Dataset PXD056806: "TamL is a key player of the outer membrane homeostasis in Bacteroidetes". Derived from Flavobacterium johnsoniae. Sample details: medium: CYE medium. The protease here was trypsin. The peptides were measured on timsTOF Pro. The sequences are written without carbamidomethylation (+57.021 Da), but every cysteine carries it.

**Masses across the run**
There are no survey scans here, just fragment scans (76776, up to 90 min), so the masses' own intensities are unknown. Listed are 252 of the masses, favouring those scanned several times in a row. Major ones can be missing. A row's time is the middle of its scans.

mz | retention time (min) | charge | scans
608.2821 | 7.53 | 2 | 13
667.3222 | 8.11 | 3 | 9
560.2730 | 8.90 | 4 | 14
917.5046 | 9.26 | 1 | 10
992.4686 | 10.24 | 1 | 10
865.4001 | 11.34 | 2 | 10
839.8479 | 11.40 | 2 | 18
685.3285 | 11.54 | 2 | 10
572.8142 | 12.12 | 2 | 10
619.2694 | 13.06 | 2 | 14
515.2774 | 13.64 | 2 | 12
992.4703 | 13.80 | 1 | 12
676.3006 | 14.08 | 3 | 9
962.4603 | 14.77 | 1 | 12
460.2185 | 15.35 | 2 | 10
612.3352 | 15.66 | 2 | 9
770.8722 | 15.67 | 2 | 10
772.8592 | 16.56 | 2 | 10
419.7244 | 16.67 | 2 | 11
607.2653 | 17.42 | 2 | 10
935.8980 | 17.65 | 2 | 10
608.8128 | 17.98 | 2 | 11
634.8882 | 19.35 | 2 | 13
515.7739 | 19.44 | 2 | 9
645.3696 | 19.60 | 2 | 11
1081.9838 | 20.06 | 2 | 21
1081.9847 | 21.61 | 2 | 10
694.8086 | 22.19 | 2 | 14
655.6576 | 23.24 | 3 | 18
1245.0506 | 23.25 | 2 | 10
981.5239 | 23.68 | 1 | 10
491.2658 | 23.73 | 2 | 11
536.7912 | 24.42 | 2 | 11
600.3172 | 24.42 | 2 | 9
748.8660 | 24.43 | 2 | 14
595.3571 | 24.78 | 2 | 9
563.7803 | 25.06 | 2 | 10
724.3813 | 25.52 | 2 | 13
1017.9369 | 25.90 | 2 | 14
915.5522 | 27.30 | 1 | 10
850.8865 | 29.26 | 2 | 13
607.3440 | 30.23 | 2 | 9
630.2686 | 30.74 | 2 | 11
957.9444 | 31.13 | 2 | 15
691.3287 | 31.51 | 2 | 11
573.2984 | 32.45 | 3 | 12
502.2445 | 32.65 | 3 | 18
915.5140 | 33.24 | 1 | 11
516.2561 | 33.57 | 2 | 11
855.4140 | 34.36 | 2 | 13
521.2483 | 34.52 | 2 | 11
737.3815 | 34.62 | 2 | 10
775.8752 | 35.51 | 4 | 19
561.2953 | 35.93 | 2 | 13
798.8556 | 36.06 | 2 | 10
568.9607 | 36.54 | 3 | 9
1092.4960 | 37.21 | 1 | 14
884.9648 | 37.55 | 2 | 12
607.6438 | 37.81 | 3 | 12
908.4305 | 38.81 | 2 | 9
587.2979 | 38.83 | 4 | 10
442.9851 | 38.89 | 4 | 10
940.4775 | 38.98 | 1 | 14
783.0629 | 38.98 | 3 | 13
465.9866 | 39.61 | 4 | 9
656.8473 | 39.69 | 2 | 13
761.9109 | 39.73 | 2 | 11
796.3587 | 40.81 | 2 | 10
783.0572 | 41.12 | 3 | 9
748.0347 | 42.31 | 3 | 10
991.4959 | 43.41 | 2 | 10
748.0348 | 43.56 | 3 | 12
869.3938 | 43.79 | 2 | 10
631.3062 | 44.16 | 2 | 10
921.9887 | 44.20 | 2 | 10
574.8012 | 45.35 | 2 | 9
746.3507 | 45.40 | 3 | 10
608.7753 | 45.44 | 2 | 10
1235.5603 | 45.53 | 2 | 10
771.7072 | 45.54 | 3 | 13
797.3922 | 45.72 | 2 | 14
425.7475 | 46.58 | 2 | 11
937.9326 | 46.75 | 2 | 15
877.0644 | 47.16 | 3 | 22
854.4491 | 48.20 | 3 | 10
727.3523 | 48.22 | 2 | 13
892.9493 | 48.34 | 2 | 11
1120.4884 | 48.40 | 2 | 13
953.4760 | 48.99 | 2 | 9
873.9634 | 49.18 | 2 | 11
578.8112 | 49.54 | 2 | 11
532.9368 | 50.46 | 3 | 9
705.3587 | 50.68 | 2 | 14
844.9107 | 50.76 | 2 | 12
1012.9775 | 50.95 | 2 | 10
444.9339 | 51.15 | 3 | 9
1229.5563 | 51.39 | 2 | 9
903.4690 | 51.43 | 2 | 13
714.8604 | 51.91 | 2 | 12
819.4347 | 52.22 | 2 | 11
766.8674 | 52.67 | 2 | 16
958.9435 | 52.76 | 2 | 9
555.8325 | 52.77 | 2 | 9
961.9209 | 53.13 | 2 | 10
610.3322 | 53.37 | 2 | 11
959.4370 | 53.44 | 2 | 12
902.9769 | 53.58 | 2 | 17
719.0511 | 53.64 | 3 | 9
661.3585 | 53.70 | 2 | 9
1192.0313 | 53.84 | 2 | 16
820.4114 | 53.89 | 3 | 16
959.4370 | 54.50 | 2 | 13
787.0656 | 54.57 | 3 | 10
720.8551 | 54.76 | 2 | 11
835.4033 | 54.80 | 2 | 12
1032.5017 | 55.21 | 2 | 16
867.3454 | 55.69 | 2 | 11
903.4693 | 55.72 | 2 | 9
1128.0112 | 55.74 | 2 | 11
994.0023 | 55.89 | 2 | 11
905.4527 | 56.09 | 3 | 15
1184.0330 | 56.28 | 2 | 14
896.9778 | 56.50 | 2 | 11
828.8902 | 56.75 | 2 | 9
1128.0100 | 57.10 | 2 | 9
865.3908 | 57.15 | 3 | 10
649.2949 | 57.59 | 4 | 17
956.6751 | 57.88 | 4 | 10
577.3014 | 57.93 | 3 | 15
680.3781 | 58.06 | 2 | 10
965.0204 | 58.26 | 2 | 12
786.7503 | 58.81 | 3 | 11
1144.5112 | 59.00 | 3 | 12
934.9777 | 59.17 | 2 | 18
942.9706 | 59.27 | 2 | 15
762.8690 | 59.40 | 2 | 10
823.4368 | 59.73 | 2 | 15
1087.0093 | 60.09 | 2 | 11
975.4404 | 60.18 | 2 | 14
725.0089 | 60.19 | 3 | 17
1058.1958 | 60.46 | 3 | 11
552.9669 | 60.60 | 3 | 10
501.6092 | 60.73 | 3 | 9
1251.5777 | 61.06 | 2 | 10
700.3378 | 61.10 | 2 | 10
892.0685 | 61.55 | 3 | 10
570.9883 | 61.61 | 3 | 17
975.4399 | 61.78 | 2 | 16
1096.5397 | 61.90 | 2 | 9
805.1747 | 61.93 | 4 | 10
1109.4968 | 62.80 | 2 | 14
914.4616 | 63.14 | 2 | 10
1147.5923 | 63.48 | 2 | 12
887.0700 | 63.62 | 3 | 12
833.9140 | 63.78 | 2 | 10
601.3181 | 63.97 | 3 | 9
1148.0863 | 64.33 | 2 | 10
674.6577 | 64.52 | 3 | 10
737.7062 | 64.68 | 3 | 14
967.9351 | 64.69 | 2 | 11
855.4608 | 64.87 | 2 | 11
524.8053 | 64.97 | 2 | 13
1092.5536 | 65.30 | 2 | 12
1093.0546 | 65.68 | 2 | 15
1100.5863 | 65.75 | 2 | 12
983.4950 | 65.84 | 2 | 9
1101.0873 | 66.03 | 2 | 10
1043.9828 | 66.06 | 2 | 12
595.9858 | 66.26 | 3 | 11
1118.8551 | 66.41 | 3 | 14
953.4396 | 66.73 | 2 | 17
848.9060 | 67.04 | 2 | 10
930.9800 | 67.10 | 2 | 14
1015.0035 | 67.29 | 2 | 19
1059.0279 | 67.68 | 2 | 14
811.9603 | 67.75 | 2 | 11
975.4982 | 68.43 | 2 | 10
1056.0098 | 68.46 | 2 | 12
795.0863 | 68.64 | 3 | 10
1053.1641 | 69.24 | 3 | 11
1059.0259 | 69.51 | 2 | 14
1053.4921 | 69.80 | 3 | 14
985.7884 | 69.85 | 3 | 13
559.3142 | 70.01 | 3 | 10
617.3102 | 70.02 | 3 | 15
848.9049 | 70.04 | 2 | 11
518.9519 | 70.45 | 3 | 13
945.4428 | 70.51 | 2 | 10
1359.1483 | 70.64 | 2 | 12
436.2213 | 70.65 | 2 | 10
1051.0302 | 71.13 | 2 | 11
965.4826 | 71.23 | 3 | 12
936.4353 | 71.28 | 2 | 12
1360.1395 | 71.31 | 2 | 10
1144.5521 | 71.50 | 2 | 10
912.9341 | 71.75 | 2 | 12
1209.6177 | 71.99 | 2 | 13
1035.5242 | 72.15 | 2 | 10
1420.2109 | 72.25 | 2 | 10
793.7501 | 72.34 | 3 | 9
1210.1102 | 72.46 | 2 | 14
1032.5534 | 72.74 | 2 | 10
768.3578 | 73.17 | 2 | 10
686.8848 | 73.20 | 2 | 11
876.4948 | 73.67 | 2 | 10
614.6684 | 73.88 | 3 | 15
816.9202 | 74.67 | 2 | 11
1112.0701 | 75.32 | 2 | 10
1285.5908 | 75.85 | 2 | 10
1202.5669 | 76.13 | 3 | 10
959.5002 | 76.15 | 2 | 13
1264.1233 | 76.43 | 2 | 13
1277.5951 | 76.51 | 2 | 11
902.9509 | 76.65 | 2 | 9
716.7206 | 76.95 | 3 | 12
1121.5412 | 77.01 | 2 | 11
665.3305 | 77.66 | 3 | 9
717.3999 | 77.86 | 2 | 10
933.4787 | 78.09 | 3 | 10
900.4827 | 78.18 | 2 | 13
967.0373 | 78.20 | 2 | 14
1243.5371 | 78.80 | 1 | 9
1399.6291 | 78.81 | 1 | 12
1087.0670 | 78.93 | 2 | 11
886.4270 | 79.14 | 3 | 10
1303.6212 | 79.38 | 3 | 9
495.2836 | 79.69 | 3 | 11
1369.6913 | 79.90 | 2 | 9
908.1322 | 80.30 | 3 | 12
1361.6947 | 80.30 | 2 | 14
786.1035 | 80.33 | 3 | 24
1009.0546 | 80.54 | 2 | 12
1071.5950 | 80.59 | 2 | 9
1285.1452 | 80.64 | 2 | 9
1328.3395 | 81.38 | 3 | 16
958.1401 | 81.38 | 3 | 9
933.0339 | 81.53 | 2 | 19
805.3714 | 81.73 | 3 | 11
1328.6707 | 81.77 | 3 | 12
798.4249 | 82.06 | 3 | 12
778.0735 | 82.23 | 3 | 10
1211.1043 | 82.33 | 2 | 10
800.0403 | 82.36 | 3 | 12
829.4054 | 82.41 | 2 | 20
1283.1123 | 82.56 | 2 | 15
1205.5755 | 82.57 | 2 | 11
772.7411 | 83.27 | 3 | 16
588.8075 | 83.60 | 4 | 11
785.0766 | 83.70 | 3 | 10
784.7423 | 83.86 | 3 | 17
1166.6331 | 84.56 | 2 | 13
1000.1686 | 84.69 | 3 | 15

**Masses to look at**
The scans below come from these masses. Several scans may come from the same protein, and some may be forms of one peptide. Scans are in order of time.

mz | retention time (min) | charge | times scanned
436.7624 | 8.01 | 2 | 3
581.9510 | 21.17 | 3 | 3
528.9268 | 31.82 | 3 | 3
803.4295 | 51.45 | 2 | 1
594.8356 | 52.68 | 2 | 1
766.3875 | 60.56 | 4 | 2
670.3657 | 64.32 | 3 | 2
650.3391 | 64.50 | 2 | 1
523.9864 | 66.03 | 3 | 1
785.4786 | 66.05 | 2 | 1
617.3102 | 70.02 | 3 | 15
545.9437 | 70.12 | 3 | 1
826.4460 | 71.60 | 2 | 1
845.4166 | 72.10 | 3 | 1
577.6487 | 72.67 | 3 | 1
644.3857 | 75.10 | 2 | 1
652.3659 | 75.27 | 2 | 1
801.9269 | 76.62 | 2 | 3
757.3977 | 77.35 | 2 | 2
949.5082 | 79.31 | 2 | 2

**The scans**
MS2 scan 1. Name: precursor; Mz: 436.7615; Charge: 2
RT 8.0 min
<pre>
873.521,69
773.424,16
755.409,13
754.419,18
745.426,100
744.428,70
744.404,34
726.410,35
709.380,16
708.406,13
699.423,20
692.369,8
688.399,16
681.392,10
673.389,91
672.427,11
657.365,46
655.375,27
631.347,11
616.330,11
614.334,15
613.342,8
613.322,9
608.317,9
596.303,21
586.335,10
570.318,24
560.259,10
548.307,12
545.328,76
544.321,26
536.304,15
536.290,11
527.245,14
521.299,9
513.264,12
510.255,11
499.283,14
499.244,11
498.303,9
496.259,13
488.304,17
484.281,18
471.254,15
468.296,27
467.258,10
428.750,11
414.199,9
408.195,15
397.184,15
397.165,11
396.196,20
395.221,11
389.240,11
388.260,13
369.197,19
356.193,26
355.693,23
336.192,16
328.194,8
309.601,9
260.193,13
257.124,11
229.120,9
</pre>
Call: KAQGVELK
Match confidence: 99%
Could also be: nothing close
Labelled peaks: int. AQG at 257.124, y2 at 260.193, b3 at 328.194, int. AQGV at 356.193, y3 at 389.240, int. QGVE at 414.199, b5-NH3 at 467.258, b5 at 484.281, y4 at 488.304, y5 at 545.328, b6-NH3 at 596.303, b6 at 613.322, y6-H2O at 655.375, y6 at 673.389, b7-H2O at 708.406, b7-NH3 at 709.380, b7 at 726.410, y7 at 744.428

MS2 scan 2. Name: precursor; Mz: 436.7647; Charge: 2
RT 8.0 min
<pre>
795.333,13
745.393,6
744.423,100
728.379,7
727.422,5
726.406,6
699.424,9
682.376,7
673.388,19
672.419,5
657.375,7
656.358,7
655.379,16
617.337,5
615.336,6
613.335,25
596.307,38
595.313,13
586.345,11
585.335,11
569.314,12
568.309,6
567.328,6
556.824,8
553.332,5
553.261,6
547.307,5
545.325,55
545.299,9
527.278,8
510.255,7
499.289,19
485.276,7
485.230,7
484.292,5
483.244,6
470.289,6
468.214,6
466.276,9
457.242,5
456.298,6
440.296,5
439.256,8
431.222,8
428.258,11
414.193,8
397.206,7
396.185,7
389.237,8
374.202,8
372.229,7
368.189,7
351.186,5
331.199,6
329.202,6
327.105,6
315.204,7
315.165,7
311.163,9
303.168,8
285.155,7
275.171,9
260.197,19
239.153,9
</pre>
The same precursor as scan 1 and at about the same time. Recurring here: scan 1's b5, b6, b7, y2, y3, y5, y6 and y7.
Call: KAQGVELK
Match confidence: 99%
Could also be: nothing close
Labelled peaks: y2 at 260.197, int. QGV at 285.155, b4-NH3 at 368.189, y3 at 389.237, prec-NH3 2+ at 428.258, b5-H2O at 466.276, y4-H2O at 470.289, b5 at 484.292, y5 at 545.325, a6 at 585.335, b6-H2O at 595.313, b6-NH3 at 596.307, b6 at 613.335, y6-H2O at 655.379, y6-NH3 at 656.358, y6 at 673.388, b7 at 726.406, y7 at 744.423

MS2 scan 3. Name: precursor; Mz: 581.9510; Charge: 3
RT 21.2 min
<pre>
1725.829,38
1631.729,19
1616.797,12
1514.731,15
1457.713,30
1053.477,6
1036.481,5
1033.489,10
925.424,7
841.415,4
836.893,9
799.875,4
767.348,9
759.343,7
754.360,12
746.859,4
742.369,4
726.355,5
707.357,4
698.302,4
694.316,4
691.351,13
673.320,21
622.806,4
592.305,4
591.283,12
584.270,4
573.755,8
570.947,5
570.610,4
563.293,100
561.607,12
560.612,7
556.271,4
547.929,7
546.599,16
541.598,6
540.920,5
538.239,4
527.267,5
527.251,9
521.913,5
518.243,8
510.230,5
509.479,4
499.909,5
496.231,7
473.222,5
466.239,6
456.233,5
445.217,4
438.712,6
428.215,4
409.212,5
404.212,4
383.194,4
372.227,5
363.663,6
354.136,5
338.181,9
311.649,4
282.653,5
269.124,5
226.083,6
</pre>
Call: AGTGLSSHEVNQPGAYR
Match confidence: 99%
Could also be: nothing close
Labelled peaks: b4-H2O at 269.124, y2 at 338.181, y4 at 466.239, b11-H2O 2+ at 518.243, b11 2+ at 527.251, b7-H2O at 556.271, y5 at 563.293, b12 2+ at 591.283, y6 at 691.351, y15-NH3 2+ at 799.875, y13 at 1457.713, y14 at 1514.731

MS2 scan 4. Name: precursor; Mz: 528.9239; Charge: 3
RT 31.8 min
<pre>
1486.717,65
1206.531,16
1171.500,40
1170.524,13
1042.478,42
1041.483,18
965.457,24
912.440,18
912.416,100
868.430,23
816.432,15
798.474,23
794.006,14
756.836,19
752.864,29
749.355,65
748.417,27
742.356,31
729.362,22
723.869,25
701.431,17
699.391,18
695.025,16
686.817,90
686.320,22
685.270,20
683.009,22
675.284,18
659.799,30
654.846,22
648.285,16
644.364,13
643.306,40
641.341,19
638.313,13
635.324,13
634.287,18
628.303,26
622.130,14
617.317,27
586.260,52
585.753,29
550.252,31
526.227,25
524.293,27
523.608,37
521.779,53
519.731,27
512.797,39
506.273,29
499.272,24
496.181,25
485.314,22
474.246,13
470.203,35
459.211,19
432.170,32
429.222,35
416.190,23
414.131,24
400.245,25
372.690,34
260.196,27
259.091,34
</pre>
Call: TISIEEYNEACKK
Match confidence: 99%
Could also be: nothing close
Labelled peaks: y4 at 506.273, y9 2+ at 585.753, y5-H2O at 617.317, y5 at 635.324, y12 2+ at 742.356, y6 at 749.355, y7 at 912.416, y8 at 1041.483, y9 at 1170.524

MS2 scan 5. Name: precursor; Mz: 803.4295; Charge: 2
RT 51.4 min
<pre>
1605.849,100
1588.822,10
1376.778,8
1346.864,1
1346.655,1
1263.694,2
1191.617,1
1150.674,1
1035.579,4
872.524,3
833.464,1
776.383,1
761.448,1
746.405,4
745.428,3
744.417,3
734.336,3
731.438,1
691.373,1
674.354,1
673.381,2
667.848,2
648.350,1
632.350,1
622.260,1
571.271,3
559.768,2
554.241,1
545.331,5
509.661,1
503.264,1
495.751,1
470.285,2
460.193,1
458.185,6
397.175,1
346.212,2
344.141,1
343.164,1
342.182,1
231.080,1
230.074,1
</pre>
Relative to scan 2, the neutral mass is about 733.33 Da heavier. Shared peaks include that scan's y5, y6 and y7. Shifted by that mass: scan 2's b6 to 1346.655 (b12 here).
Call: NDIDLYKAQGVELK
Match confidence: 99%
Could also be: nothing close
Labelled peaks: b2 at 230.074, b3 at 343.164, b4 at 458.185, y5 at 545.331, b5-NH3 at 554.241, b10 2+ at 559.768, b5 at 571.271, y11 2+ at 632.350, y6 at 673.381, b6 at 734.336, y7 at 744.417, y13 2+ at 746.405, y8 at 872.524, y9 at 1035.579, y11 at 1263.694, b12 at 1346.655, y12 at 1376.778, prec at 1605.849

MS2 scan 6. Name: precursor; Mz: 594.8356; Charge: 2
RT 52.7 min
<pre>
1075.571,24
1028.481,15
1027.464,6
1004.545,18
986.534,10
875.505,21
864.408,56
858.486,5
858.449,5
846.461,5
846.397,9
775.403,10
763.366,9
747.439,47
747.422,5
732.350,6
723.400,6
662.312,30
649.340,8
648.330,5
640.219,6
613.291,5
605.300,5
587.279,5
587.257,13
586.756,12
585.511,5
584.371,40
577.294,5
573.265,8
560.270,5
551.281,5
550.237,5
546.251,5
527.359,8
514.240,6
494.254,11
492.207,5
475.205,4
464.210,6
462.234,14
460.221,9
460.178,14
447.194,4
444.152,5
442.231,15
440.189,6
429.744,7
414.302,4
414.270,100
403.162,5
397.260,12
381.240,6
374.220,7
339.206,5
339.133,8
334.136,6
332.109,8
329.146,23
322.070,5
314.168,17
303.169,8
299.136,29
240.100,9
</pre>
Call: IAEQYGIPLGK
Match confidence: 99%
Could also be: nothing close
Labelled peaks: b3 at 314.168, int. AEQ at 329.146, y7 2+ at 374.220, y4 at 414.270, y8-NH3 2+ at 429.744, b4 at 442.231, int. QYGI at 462.234, int. AEQY at 492.207, y9-NH3 2+ at 494.254, y5 at 527.359, a5 at 577.294, y6 at 584.371, b5-H2O at 587.279, b5 at 605.300, b6 at 662.312, y7 at 747.439, b7 at 775.403, y8-NH3 at 858.486, y8 at 875.505, y9-H2O at 986.534, y9 at 1004.545, y10 at 1075.571
Likely also present: YYTDDWSLK (2+), giving y5 at 648.330, y6 at 763.366, y7 at 864.408, y8 at 1027.464

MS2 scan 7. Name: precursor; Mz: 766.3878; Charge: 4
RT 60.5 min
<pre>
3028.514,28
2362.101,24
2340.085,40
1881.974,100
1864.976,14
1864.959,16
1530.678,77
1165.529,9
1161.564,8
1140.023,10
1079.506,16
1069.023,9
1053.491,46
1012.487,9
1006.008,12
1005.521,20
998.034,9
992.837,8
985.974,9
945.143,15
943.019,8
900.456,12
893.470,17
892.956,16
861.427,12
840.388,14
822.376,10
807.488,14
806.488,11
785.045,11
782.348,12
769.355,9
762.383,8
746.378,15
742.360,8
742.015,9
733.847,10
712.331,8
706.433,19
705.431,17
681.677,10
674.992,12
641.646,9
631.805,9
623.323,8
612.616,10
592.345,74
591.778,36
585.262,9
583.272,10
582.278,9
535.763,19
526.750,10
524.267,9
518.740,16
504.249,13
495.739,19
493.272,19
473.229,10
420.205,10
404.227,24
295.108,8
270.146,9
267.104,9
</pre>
Call: AGTGLSSHEVNQPGAYRDVTDTTIVAQFK
Match confidence: 90%
Could also be: nothing close
Labelled peaks: y3-H2O at 404.227, y4 at 493.272, b11-NH3 2+ at 518.740, b12-H2O 2+ at 582.278, y5 at 592.345, y6 at 705.431, y7 at 806.488, b9-H2O at 822.376, b9 at 840.388, y16 2+ at 892.956, y26 3+ at 945.143, y18 2+ at 1005.521, b20-NH3 2+ at 1012.487, b11 at 1053.491, y17-NH3 at 1864.959, y17 at 1881.974, b23-H2O at 2340.085

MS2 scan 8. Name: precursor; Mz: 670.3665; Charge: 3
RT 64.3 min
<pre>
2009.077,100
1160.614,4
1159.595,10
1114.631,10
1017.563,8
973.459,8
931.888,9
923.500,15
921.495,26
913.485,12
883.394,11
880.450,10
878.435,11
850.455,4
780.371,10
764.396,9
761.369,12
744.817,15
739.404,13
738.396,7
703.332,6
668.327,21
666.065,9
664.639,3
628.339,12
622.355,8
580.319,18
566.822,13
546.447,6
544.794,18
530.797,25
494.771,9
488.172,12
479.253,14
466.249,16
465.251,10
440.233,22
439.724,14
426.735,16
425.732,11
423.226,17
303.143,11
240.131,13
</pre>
Call: TQKHPNATPIALDIFNTK
Match confidence: 60%
Could also be: nothing close
Labelled peaks: y7 2+ at 425.732, b8 2+ at 439.724, b9-H2O 2+ at 479.253, b10 2+ at 544.794, b11 2+ at 580.319, y5 at 622.355, b12-NH3 2+ at 628.339, y7 at 850.455, b8 at 878.435, y8 at 921.495, y9-NH3 at 1017.563, y10-NH3 at 1114.631, b11 at 1159.595, prec at 2009.077

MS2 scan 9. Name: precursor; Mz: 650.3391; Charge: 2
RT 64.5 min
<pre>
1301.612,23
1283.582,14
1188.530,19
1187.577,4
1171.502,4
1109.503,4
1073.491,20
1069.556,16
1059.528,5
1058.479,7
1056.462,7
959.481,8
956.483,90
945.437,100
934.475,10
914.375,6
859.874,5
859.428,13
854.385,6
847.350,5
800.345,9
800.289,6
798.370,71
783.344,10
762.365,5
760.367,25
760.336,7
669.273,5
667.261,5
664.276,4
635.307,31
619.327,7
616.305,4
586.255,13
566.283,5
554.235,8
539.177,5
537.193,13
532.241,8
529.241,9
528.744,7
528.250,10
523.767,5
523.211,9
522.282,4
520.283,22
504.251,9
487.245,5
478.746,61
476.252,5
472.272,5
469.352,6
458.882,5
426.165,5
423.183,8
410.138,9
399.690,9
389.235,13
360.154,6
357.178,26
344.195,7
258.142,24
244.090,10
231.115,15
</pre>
Call: VMIPVLDDNQR
Match confidence: 99%
Could also be: nothing close
Labelled peaks: b2 at 231.115, b3 at 344.195, y8 2+ at 478.746, y4 at 532.241, y6 at 760.367, y7 at 859.428, y8 at 956.483, y9 at 1069.556
Likely also present: IDQFYDMIEK (2+), giving b3 at 357.178, y4 at 520.283, y5 at 635.307, y6 at 798.370, y7 at 945.437, y8 at 1073.491, y9 at 1188.530

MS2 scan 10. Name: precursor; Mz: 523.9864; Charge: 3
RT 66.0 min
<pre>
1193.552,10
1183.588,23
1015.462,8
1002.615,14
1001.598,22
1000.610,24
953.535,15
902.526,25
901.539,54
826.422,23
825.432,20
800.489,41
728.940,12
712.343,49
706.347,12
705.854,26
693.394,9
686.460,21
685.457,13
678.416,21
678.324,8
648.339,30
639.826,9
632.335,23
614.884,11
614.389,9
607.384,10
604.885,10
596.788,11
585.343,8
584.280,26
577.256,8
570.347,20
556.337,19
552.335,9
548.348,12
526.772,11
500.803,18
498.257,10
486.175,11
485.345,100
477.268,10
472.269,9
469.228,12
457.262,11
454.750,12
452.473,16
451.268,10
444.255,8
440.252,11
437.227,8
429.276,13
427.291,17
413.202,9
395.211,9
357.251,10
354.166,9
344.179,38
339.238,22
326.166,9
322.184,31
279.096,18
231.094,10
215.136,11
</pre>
Call: LTELIVTDSIPLKK
Match confidence: 99%
Could also be: nothing close
Labelled peaks: b2 at 215.136, b3-H2O at 326.166, int. PLK at 339.238, b3 at 344.179, int. DSIP at 413.202, int. LIVT at 427.291, y8 2+ at 451.268, b4 at 457.262, y4 at 485.345, y9 2+ at 500.803, y10-H2O 2+ at 548.348, b5-H2O at 552.335, b5 at 570.347, y11-H2O 2+ at 604.885, y12 2+ at 678.416, y6 at 685.457, y13 2+ at 728.940, y7 at 800.489, y8 at 901.539, y9 at 1000.610

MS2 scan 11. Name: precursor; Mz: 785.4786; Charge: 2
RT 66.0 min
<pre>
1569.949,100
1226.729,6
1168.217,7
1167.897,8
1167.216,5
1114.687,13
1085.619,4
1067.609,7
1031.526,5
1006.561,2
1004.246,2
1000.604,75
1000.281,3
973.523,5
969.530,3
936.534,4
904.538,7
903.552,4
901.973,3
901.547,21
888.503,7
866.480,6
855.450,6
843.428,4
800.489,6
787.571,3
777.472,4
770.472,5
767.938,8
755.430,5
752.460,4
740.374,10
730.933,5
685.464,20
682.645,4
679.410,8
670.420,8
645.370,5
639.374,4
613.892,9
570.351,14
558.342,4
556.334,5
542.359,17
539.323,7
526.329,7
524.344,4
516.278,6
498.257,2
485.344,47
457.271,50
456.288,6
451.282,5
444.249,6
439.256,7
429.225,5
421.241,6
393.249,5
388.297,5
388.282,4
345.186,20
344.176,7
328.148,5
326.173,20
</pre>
Same neutral mass as scan 10, in a different charge state and at about the same time. Shared peaks include that scan's b3, b4, b5, y4, y6, y7, y8 and y9.
Call: LTELIVTDSIPLKK
Match confidence: 99%
Could also be: nothing close
Labelled peaks: b3-H2O at 326.173, b3 at 344.176, y3 at 388.297, b4-H2O at 439.256, b4 at 457.271, y4 at 485.344, a5 at 542.359, b5 at 570.351, y11 2+ at 613.892, y6 at 685.464, b7-H2O at 752.460, b7 at 770.472, y7 at 800.489, y8 at 901.547, y9 at 1000.604, b10-H2O at 1067.609, b10 at 1085.619, prec at 1569.949

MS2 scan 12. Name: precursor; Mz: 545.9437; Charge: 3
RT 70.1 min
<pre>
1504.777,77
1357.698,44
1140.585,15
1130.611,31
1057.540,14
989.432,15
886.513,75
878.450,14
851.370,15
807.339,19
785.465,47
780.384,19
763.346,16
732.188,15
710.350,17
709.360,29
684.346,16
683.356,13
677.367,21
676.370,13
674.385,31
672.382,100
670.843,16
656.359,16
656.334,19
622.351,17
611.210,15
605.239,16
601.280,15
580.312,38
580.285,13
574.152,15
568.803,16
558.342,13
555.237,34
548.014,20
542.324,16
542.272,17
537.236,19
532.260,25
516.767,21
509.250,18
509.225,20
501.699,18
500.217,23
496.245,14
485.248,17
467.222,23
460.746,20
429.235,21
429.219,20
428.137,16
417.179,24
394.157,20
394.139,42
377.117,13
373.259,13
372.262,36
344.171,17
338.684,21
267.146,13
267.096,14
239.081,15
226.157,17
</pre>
Call: MFDLNETINWKPK
Match confidence: 99%
Could also be: nothing close
Labelled peaks: y2-H2O at 226.157, y3 at 372.262, b3 at 394.139, y4 at 558.342, y11-NH3 2+ at 670.843, y5 at 672.382, y6 at 785.465, b7 at 851.370, y7 at 886.513, y11 at 1357.698, y12 at 1504.777

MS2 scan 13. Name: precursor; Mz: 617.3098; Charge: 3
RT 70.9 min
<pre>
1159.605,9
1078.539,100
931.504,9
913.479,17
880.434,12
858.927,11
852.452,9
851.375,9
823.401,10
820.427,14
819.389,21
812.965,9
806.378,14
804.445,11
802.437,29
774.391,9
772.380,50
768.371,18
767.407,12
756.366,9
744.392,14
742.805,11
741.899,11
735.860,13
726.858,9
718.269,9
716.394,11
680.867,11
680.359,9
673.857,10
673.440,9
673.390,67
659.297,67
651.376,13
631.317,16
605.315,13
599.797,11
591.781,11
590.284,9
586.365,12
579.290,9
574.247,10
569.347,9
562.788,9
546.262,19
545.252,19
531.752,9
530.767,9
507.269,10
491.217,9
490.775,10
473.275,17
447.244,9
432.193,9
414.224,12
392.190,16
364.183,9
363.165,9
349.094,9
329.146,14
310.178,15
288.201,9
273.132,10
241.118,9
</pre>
Call: HYLMNIPTNDIDLYK
Match confidence: 90%
Could also be: nothing close
Labelled peaks: b4 2+ at 273.132, y2 at 310.178, y9-H2O 2+ at 530.767, b4 at 545.252, y5 at 651.376, b5 at 659.297, b6 at 772.380, y7 at 880.434, y9 at 1078.539

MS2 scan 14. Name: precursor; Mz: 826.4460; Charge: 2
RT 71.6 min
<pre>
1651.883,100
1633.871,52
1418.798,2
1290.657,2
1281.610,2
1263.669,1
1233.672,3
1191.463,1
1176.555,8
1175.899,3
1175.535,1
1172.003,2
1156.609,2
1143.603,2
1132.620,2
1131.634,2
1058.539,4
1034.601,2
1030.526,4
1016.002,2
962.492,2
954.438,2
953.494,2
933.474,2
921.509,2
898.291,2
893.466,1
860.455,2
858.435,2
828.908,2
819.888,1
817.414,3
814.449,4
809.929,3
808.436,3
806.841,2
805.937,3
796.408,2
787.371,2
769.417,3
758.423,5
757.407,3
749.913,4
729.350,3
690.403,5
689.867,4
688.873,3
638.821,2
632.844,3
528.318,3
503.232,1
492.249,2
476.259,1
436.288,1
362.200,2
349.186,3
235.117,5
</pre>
Call: HPNATPIALDIFNTK
Match confidence: 90%
Could also be: nothing close
Labelled peaks: b2 at 235.117, y3 at 362.200, y4-NH3 at 492.249, b5-H2O at 503.232, y8 at 921.509, b10 at 1030.526, y10 at 1131.634, b11 at 1143.603, b12 at 1290.657

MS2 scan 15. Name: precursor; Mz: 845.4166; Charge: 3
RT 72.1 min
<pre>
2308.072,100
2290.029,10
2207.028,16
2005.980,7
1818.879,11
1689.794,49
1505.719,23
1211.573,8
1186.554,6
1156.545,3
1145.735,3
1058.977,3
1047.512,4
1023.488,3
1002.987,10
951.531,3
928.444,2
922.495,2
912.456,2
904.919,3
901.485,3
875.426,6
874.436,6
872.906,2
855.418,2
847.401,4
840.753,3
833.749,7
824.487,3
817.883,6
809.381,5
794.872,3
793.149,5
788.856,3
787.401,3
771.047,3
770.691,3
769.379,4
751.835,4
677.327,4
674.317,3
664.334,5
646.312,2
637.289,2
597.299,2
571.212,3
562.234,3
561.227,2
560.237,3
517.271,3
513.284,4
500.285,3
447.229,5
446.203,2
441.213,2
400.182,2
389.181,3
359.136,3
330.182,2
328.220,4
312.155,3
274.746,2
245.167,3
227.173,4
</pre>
Call: ILTDSWALEPEDKDMIVMYHK
Match confidence: 90%
Could also be: nothing close
Labelled peaks: b2 at 227.173, b3 at 328.220, y3 at 447.229, b7-H2O at 769.379, b7 at 787.401, y13-NH3 2+ at 809.381, y13 2+ at 817.883, b15 2+ at 872.906, y14 2+ at 874.436, y16 2+ at 1002.987, y12 at 1505.719, y15 at 1818.879, y18 at 2207.028, y19-H2O at 2290.029, y19 at 2308.072

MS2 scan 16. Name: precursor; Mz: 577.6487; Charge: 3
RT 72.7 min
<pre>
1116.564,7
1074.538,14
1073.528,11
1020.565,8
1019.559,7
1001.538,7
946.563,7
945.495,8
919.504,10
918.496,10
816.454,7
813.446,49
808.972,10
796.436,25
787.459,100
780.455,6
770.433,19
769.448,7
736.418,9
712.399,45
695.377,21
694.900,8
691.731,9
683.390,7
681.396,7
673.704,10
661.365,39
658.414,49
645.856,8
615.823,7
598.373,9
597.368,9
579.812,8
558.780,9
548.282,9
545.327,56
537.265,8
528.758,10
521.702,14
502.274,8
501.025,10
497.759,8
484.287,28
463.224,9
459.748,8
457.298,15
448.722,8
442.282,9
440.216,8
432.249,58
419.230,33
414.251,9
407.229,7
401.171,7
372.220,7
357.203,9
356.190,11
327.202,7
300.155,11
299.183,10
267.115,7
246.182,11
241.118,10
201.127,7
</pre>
Call: KAANVIDTMELIGEVK
Match confidence: 99%
Could also be: nothing close
Labelled peaks: y2 at 246.182, int. IGE at 300.155, int. NVI at 327.202, int. AANV at 356.190, b8 2+ at 407.229, y4 at 432.249, y8 2+ at 459.748, b5 at 484.287, b10-NH3 2+ at 528.758, b10 2+ at 537.265, y5 at 545.327, y10-H2O 2+ at 558.780, b6 at 597.368, y11-NH3 2+ at 615.823, y6 at 658.414, b7-NH3 at 695.377, b7 at 712.399, y7-H2O at 769.448, y7-NH3 at 770.433, y7 at 787.459, b8 at 813.446, y8 at 918.496, y8 iso1 at 919.504, y9-H2O at 1001.538, y9 at 1019.559, y9 iso1 at 1020.565, b10 at 1073.528, b10 iso1 at 1074.538, y10-H2O at 1116.564

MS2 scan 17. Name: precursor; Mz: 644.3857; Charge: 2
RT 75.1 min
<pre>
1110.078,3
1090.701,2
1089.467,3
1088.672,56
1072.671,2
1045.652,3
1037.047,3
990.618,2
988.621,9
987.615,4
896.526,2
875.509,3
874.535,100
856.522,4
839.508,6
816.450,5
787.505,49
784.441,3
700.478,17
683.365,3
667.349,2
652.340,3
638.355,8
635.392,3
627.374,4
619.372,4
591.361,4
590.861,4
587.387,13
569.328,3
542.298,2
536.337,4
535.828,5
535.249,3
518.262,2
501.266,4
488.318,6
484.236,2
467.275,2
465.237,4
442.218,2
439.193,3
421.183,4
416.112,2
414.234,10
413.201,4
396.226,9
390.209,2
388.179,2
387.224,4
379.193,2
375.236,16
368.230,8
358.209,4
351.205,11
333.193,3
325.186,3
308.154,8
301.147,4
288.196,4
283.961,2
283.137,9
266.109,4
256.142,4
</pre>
Call: AQTISSLVLSLR
Match confidence: 99%
Could also be: nothing close
Labelled peaks: b3-H2O at 283.137, b3 at 301.147, y3-NH3 at 358.209, y3 at 375.236, int. SSLV at 387.224, b4-H2O at 396.226, b4 at 414.234, b5-NH3 at 484.236, y4 at 488.318, b5 at 501.266, y10-H2O 2+ at 535.828, y5 at 587.387, prec-H2O 2+ at 635.392, b7-H2O at 683.365, y6 at 700.478, y7 at 787.505, y8-H2O at 856.522, y8 at 874.535, y9 at 987.615, y10 at 1088.672

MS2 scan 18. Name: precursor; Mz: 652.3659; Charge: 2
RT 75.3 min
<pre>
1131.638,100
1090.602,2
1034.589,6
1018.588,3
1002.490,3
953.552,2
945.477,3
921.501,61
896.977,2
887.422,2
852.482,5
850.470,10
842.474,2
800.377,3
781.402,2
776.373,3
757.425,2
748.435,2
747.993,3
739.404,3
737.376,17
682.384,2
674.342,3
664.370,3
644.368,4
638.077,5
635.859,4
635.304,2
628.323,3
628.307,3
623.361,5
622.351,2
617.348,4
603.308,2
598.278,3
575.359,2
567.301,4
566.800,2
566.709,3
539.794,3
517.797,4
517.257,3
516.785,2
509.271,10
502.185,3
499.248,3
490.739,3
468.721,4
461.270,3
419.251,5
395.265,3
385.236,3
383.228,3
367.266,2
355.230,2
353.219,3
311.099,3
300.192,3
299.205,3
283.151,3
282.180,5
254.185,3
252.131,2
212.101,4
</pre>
Call: ATPIALDIFNTK
Match confidence: 99%
Could also be: nothing close
Labelled peaks: b3-H2O at 252.131, int. PIA at 282.180, a4 at 355.230, b4 at 383.228, int. PIAL at 395.265, y4 at 509.271, y9 2+ at 517.797, y5 at 622.351, b7-H2O at 664.370, b7 at 682.384, y6 at 737.376, y7 at 850.470, y8 at 921.501, y9 at 1034.589, y10 at 1131.638

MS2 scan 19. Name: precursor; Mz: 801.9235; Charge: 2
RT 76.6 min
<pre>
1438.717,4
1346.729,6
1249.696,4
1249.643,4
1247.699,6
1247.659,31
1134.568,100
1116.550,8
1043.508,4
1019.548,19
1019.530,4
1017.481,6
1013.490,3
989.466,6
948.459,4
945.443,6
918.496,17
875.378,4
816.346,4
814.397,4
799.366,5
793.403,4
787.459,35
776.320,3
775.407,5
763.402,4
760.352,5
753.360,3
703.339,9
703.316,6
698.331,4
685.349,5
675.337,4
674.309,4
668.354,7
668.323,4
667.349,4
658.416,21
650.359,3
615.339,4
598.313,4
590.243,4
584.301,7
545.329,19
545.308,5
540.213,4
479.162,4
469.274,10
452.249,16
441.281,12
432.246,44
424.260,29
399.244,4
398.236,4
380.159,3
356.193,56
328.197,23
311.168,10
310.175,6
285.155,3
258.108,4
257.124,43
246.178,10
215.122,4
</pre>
Relative to scan 16, this peptide measures about 128.09 Da lighter. The peaks in common include that scan's y2, y4, y5, y6, y7, y8 and y9. Shifted by that mass: that scan's b5 to 356.193 (b4 here), b6 to 469.274 (b5 here), b7 to 584.301 (b6 here), b8 to 685.349 (b7 here), b10 to 945.443 (b9 here).
Call: AANVIDTMELIGEVK
Match confidence: 99%
Could also be: nothing close
Labelled peaks: y2 at 246.178, b3 at 257.124, int. ANV at 285.155, a4 at 328.197, b4 at 356.193, y4 at 432.246, a5 at 441.281, b5-NH3 at 452.249, b5 at 469.274, y5 at 545.329, b6 at 584.301, y6 at 658.416, b7-H2O at 667.349, b7-NH3 at 668.323, b7 at 685.349, y7 at 787.459, prec-NH3 2+ at 793.403, b8-NH3 at 799.366, y8 at 918.496, b9 at 945.443, y9 at 1019.548, y10-H2O at 1116.550, y10 at 1134.568, y11 at 1247.659, y12 at 1346.729, b14-H2O at 1438.717

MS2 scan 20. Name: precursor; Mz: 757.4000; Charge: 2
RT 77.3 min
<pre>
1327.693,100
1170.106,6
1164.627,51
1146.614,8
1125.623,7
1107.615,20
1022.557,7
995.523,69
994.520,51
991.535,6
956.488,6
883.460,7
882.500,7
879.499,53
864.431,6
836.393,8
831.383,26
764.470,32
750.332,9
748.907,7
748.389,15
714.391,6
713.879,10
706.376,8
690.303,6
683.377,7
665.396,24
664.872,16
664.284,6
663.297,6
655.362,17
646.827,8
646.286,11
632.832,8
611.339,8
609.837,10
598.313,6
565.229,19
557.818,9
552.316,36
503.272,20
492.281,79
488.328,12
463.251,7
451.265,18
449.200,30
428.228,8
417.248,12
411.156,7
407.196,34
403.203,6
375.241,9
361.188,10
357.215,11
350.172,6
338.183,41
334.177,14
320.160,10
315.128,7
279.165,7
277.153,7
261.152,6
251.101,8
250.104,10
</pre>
Call: SVYGLDDVLTLYR
Match confidence: 99%
Could also be: nothing close
Labelled peaks: int. LY at 277.153, int. VYG at 320.160, int. YGL at 334.177, y2 at 338.183, b3 at 350.172, b4 at 407.196, y3 at 451.265, y4 at 552.316, y5 at 665.396, y12 2+ at 713.879, prec-H2O 2+ at 748.389, b7 at 750.332, y6 at 764.470, b8-H2O at 831.383, y7 at 879.499, y8 at 994.520, y9 at 1107.615, y10-H2O at 1146.614, y10 at 1164.627, y11 at 1327.693

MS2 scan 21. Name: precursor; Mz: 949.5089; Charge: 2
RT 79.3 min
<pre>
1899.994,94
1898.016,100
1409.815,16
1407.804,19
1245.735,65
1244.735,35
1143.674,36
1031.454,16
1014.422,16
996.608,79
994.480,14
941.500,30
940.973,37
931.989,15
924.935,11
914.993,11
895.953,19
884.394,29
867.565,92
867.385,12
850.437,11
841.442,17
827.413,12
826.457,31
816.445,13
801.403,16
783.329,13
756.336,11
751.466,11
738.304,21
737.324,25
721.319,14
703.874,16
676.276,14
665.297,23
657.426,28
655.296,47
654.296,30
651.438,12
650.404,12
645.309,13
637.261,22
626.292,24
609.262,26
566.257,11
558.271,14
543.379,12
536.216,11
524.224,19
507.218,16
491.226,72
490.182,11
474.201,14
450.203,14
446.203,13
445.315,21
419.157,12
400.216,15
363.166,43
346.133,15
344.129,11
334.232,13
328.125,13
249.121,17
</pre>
Call: TFNQYTFEPINVILAK
Match confidence: 99%
Could also be: nothing close
Labelled peaks: b2 at 249.121, b3 at 363.166, b4-NH3 at 474.201, b4 at 491.226, int. NQYT at 507.218, y5 at 543.379, a5 at 626.292, b5-NH3 at 637.261, b5 at 654.296, y6 at 657.426, b6-H2O at 737.324, b6-NH3 at 738.304, y14-H2O 2+ at 816.445, y8 at 867.565, b7-H2O at 884.394, y9 at 996.608, b8-NH3 at 1014.422, b8 at 1031.454, y10 at 1143.674, y11 at 1244.735, y12 at 1407.804, prec at 1898.016

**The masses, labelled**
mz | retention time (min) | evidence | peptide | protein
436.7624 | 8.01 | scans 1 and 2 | KAQGVELK | RagB/SusD domain protein (A5FAF6)
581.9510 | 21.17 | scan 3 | AGTGLSSHEVNQPGAYR | ileS
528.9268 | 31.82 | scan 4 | TISIEEYNEACKK | ileS
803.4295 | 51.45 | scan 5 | NDIDLYKAQGVELK | RagB/SusD domain protein (A5FAF6)
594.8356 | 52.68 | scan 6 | IAEQYGIPLGK | ribose-phosphate diphosphokinase (A0A1M6Q1E4)
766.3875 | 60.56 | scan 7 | AGTGLSSHEVNQPGAYRDVTDTTIVAQFK | ileS
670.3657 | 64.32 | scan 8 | TQKHPNATPIALDIFNTK (uncertain) | Saccharopine dehydrogenase, NADP-dependent (A0A1M5GVA2), if the peptide is right
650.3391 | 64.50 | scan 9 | VMIPVLDDNQR | ileS
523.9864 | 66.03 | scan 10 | LTELIVTDSIPLKK | ribose-phosphate diphosphokinase (A0A1M6Q1E4)
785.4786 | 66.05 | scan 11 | LTELIVTDSIPLKK | ribose-phosphate diphosphokinase (A0A1M6Q1E4)
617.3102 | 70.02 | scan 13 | HYLMNIPTNDIDLYK | RagB/SusD domain protein (A5FAF6)
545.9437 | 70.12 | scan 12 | MFDLNETINWKPK | ileS
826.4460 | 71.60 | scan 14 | HPNATPIALDIFNTK | Saccharopine dehydrogenase, NADP-dependent (A0A1M5GVA2)
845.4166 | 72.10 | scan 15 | ILTDSWALEPEDKDMIVMYHK | Saccharopine dehydrogenase, NADP-dependent (A0A1M5GVA2)
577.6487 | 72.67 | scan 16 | KAANVIDTMELIGEVK | ribose-phosphate diphosphokinase (A0A1M6Q1E4)
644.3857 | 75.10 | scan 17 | AQTISSLVLSLR | ileS
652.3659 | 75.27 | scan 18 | ATPIALDIFNTK | Saccharopine dehydrogenase, NADP-dependent (A0A1M5GVA2)
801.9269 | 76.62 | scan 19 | AANVIDTMELIGEVK | ribose-phosphate diphosphokinase (A0A1M6Q1E4)
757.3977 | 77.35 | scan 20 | SVYGLDDVLTLYR | Saccharopine dehydrogenase, NADP-dependent (A0A1M5GVA2)
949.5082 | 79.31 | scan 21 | TFNQYTFEPINVILAK | ileS

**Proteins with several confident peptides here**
- Scans 1, 2, 5 and 13: 3 peptides of RagB/SusD domain protein (Fjoh_4815, A5FAF6). These scans cover residues 551-572 of its 577 residues.
- Scans 3, 4, 7, 9, 12, 17 and 21: 7 peptides of Isoleucine--tRNA ligase (ileS, A5FM29). These scans cover residues 112-124, 187-215, 262-277, 482-494, 897-908 and 922-932 of its 1133 residues.
- Scans 6, 10, 11, 16 and 19: 4 peptides of ribose-phosphate diphosphokinase (SAMN05444388_101815, A0A1M6Q1E4). These scans cover residues 23-33, 198-213 and 267-280 of its 313 residues.
- Scans 14, 15, 18 and 20: 4 peptides of Saccharopine dehydrogenase, NADP-dependent (SAMN05444388_101580, A0A1M5GVA2). These scans cover residues 48-62, 234-246 and 343-363 of its 454 residues. Scan 8 may belong here too.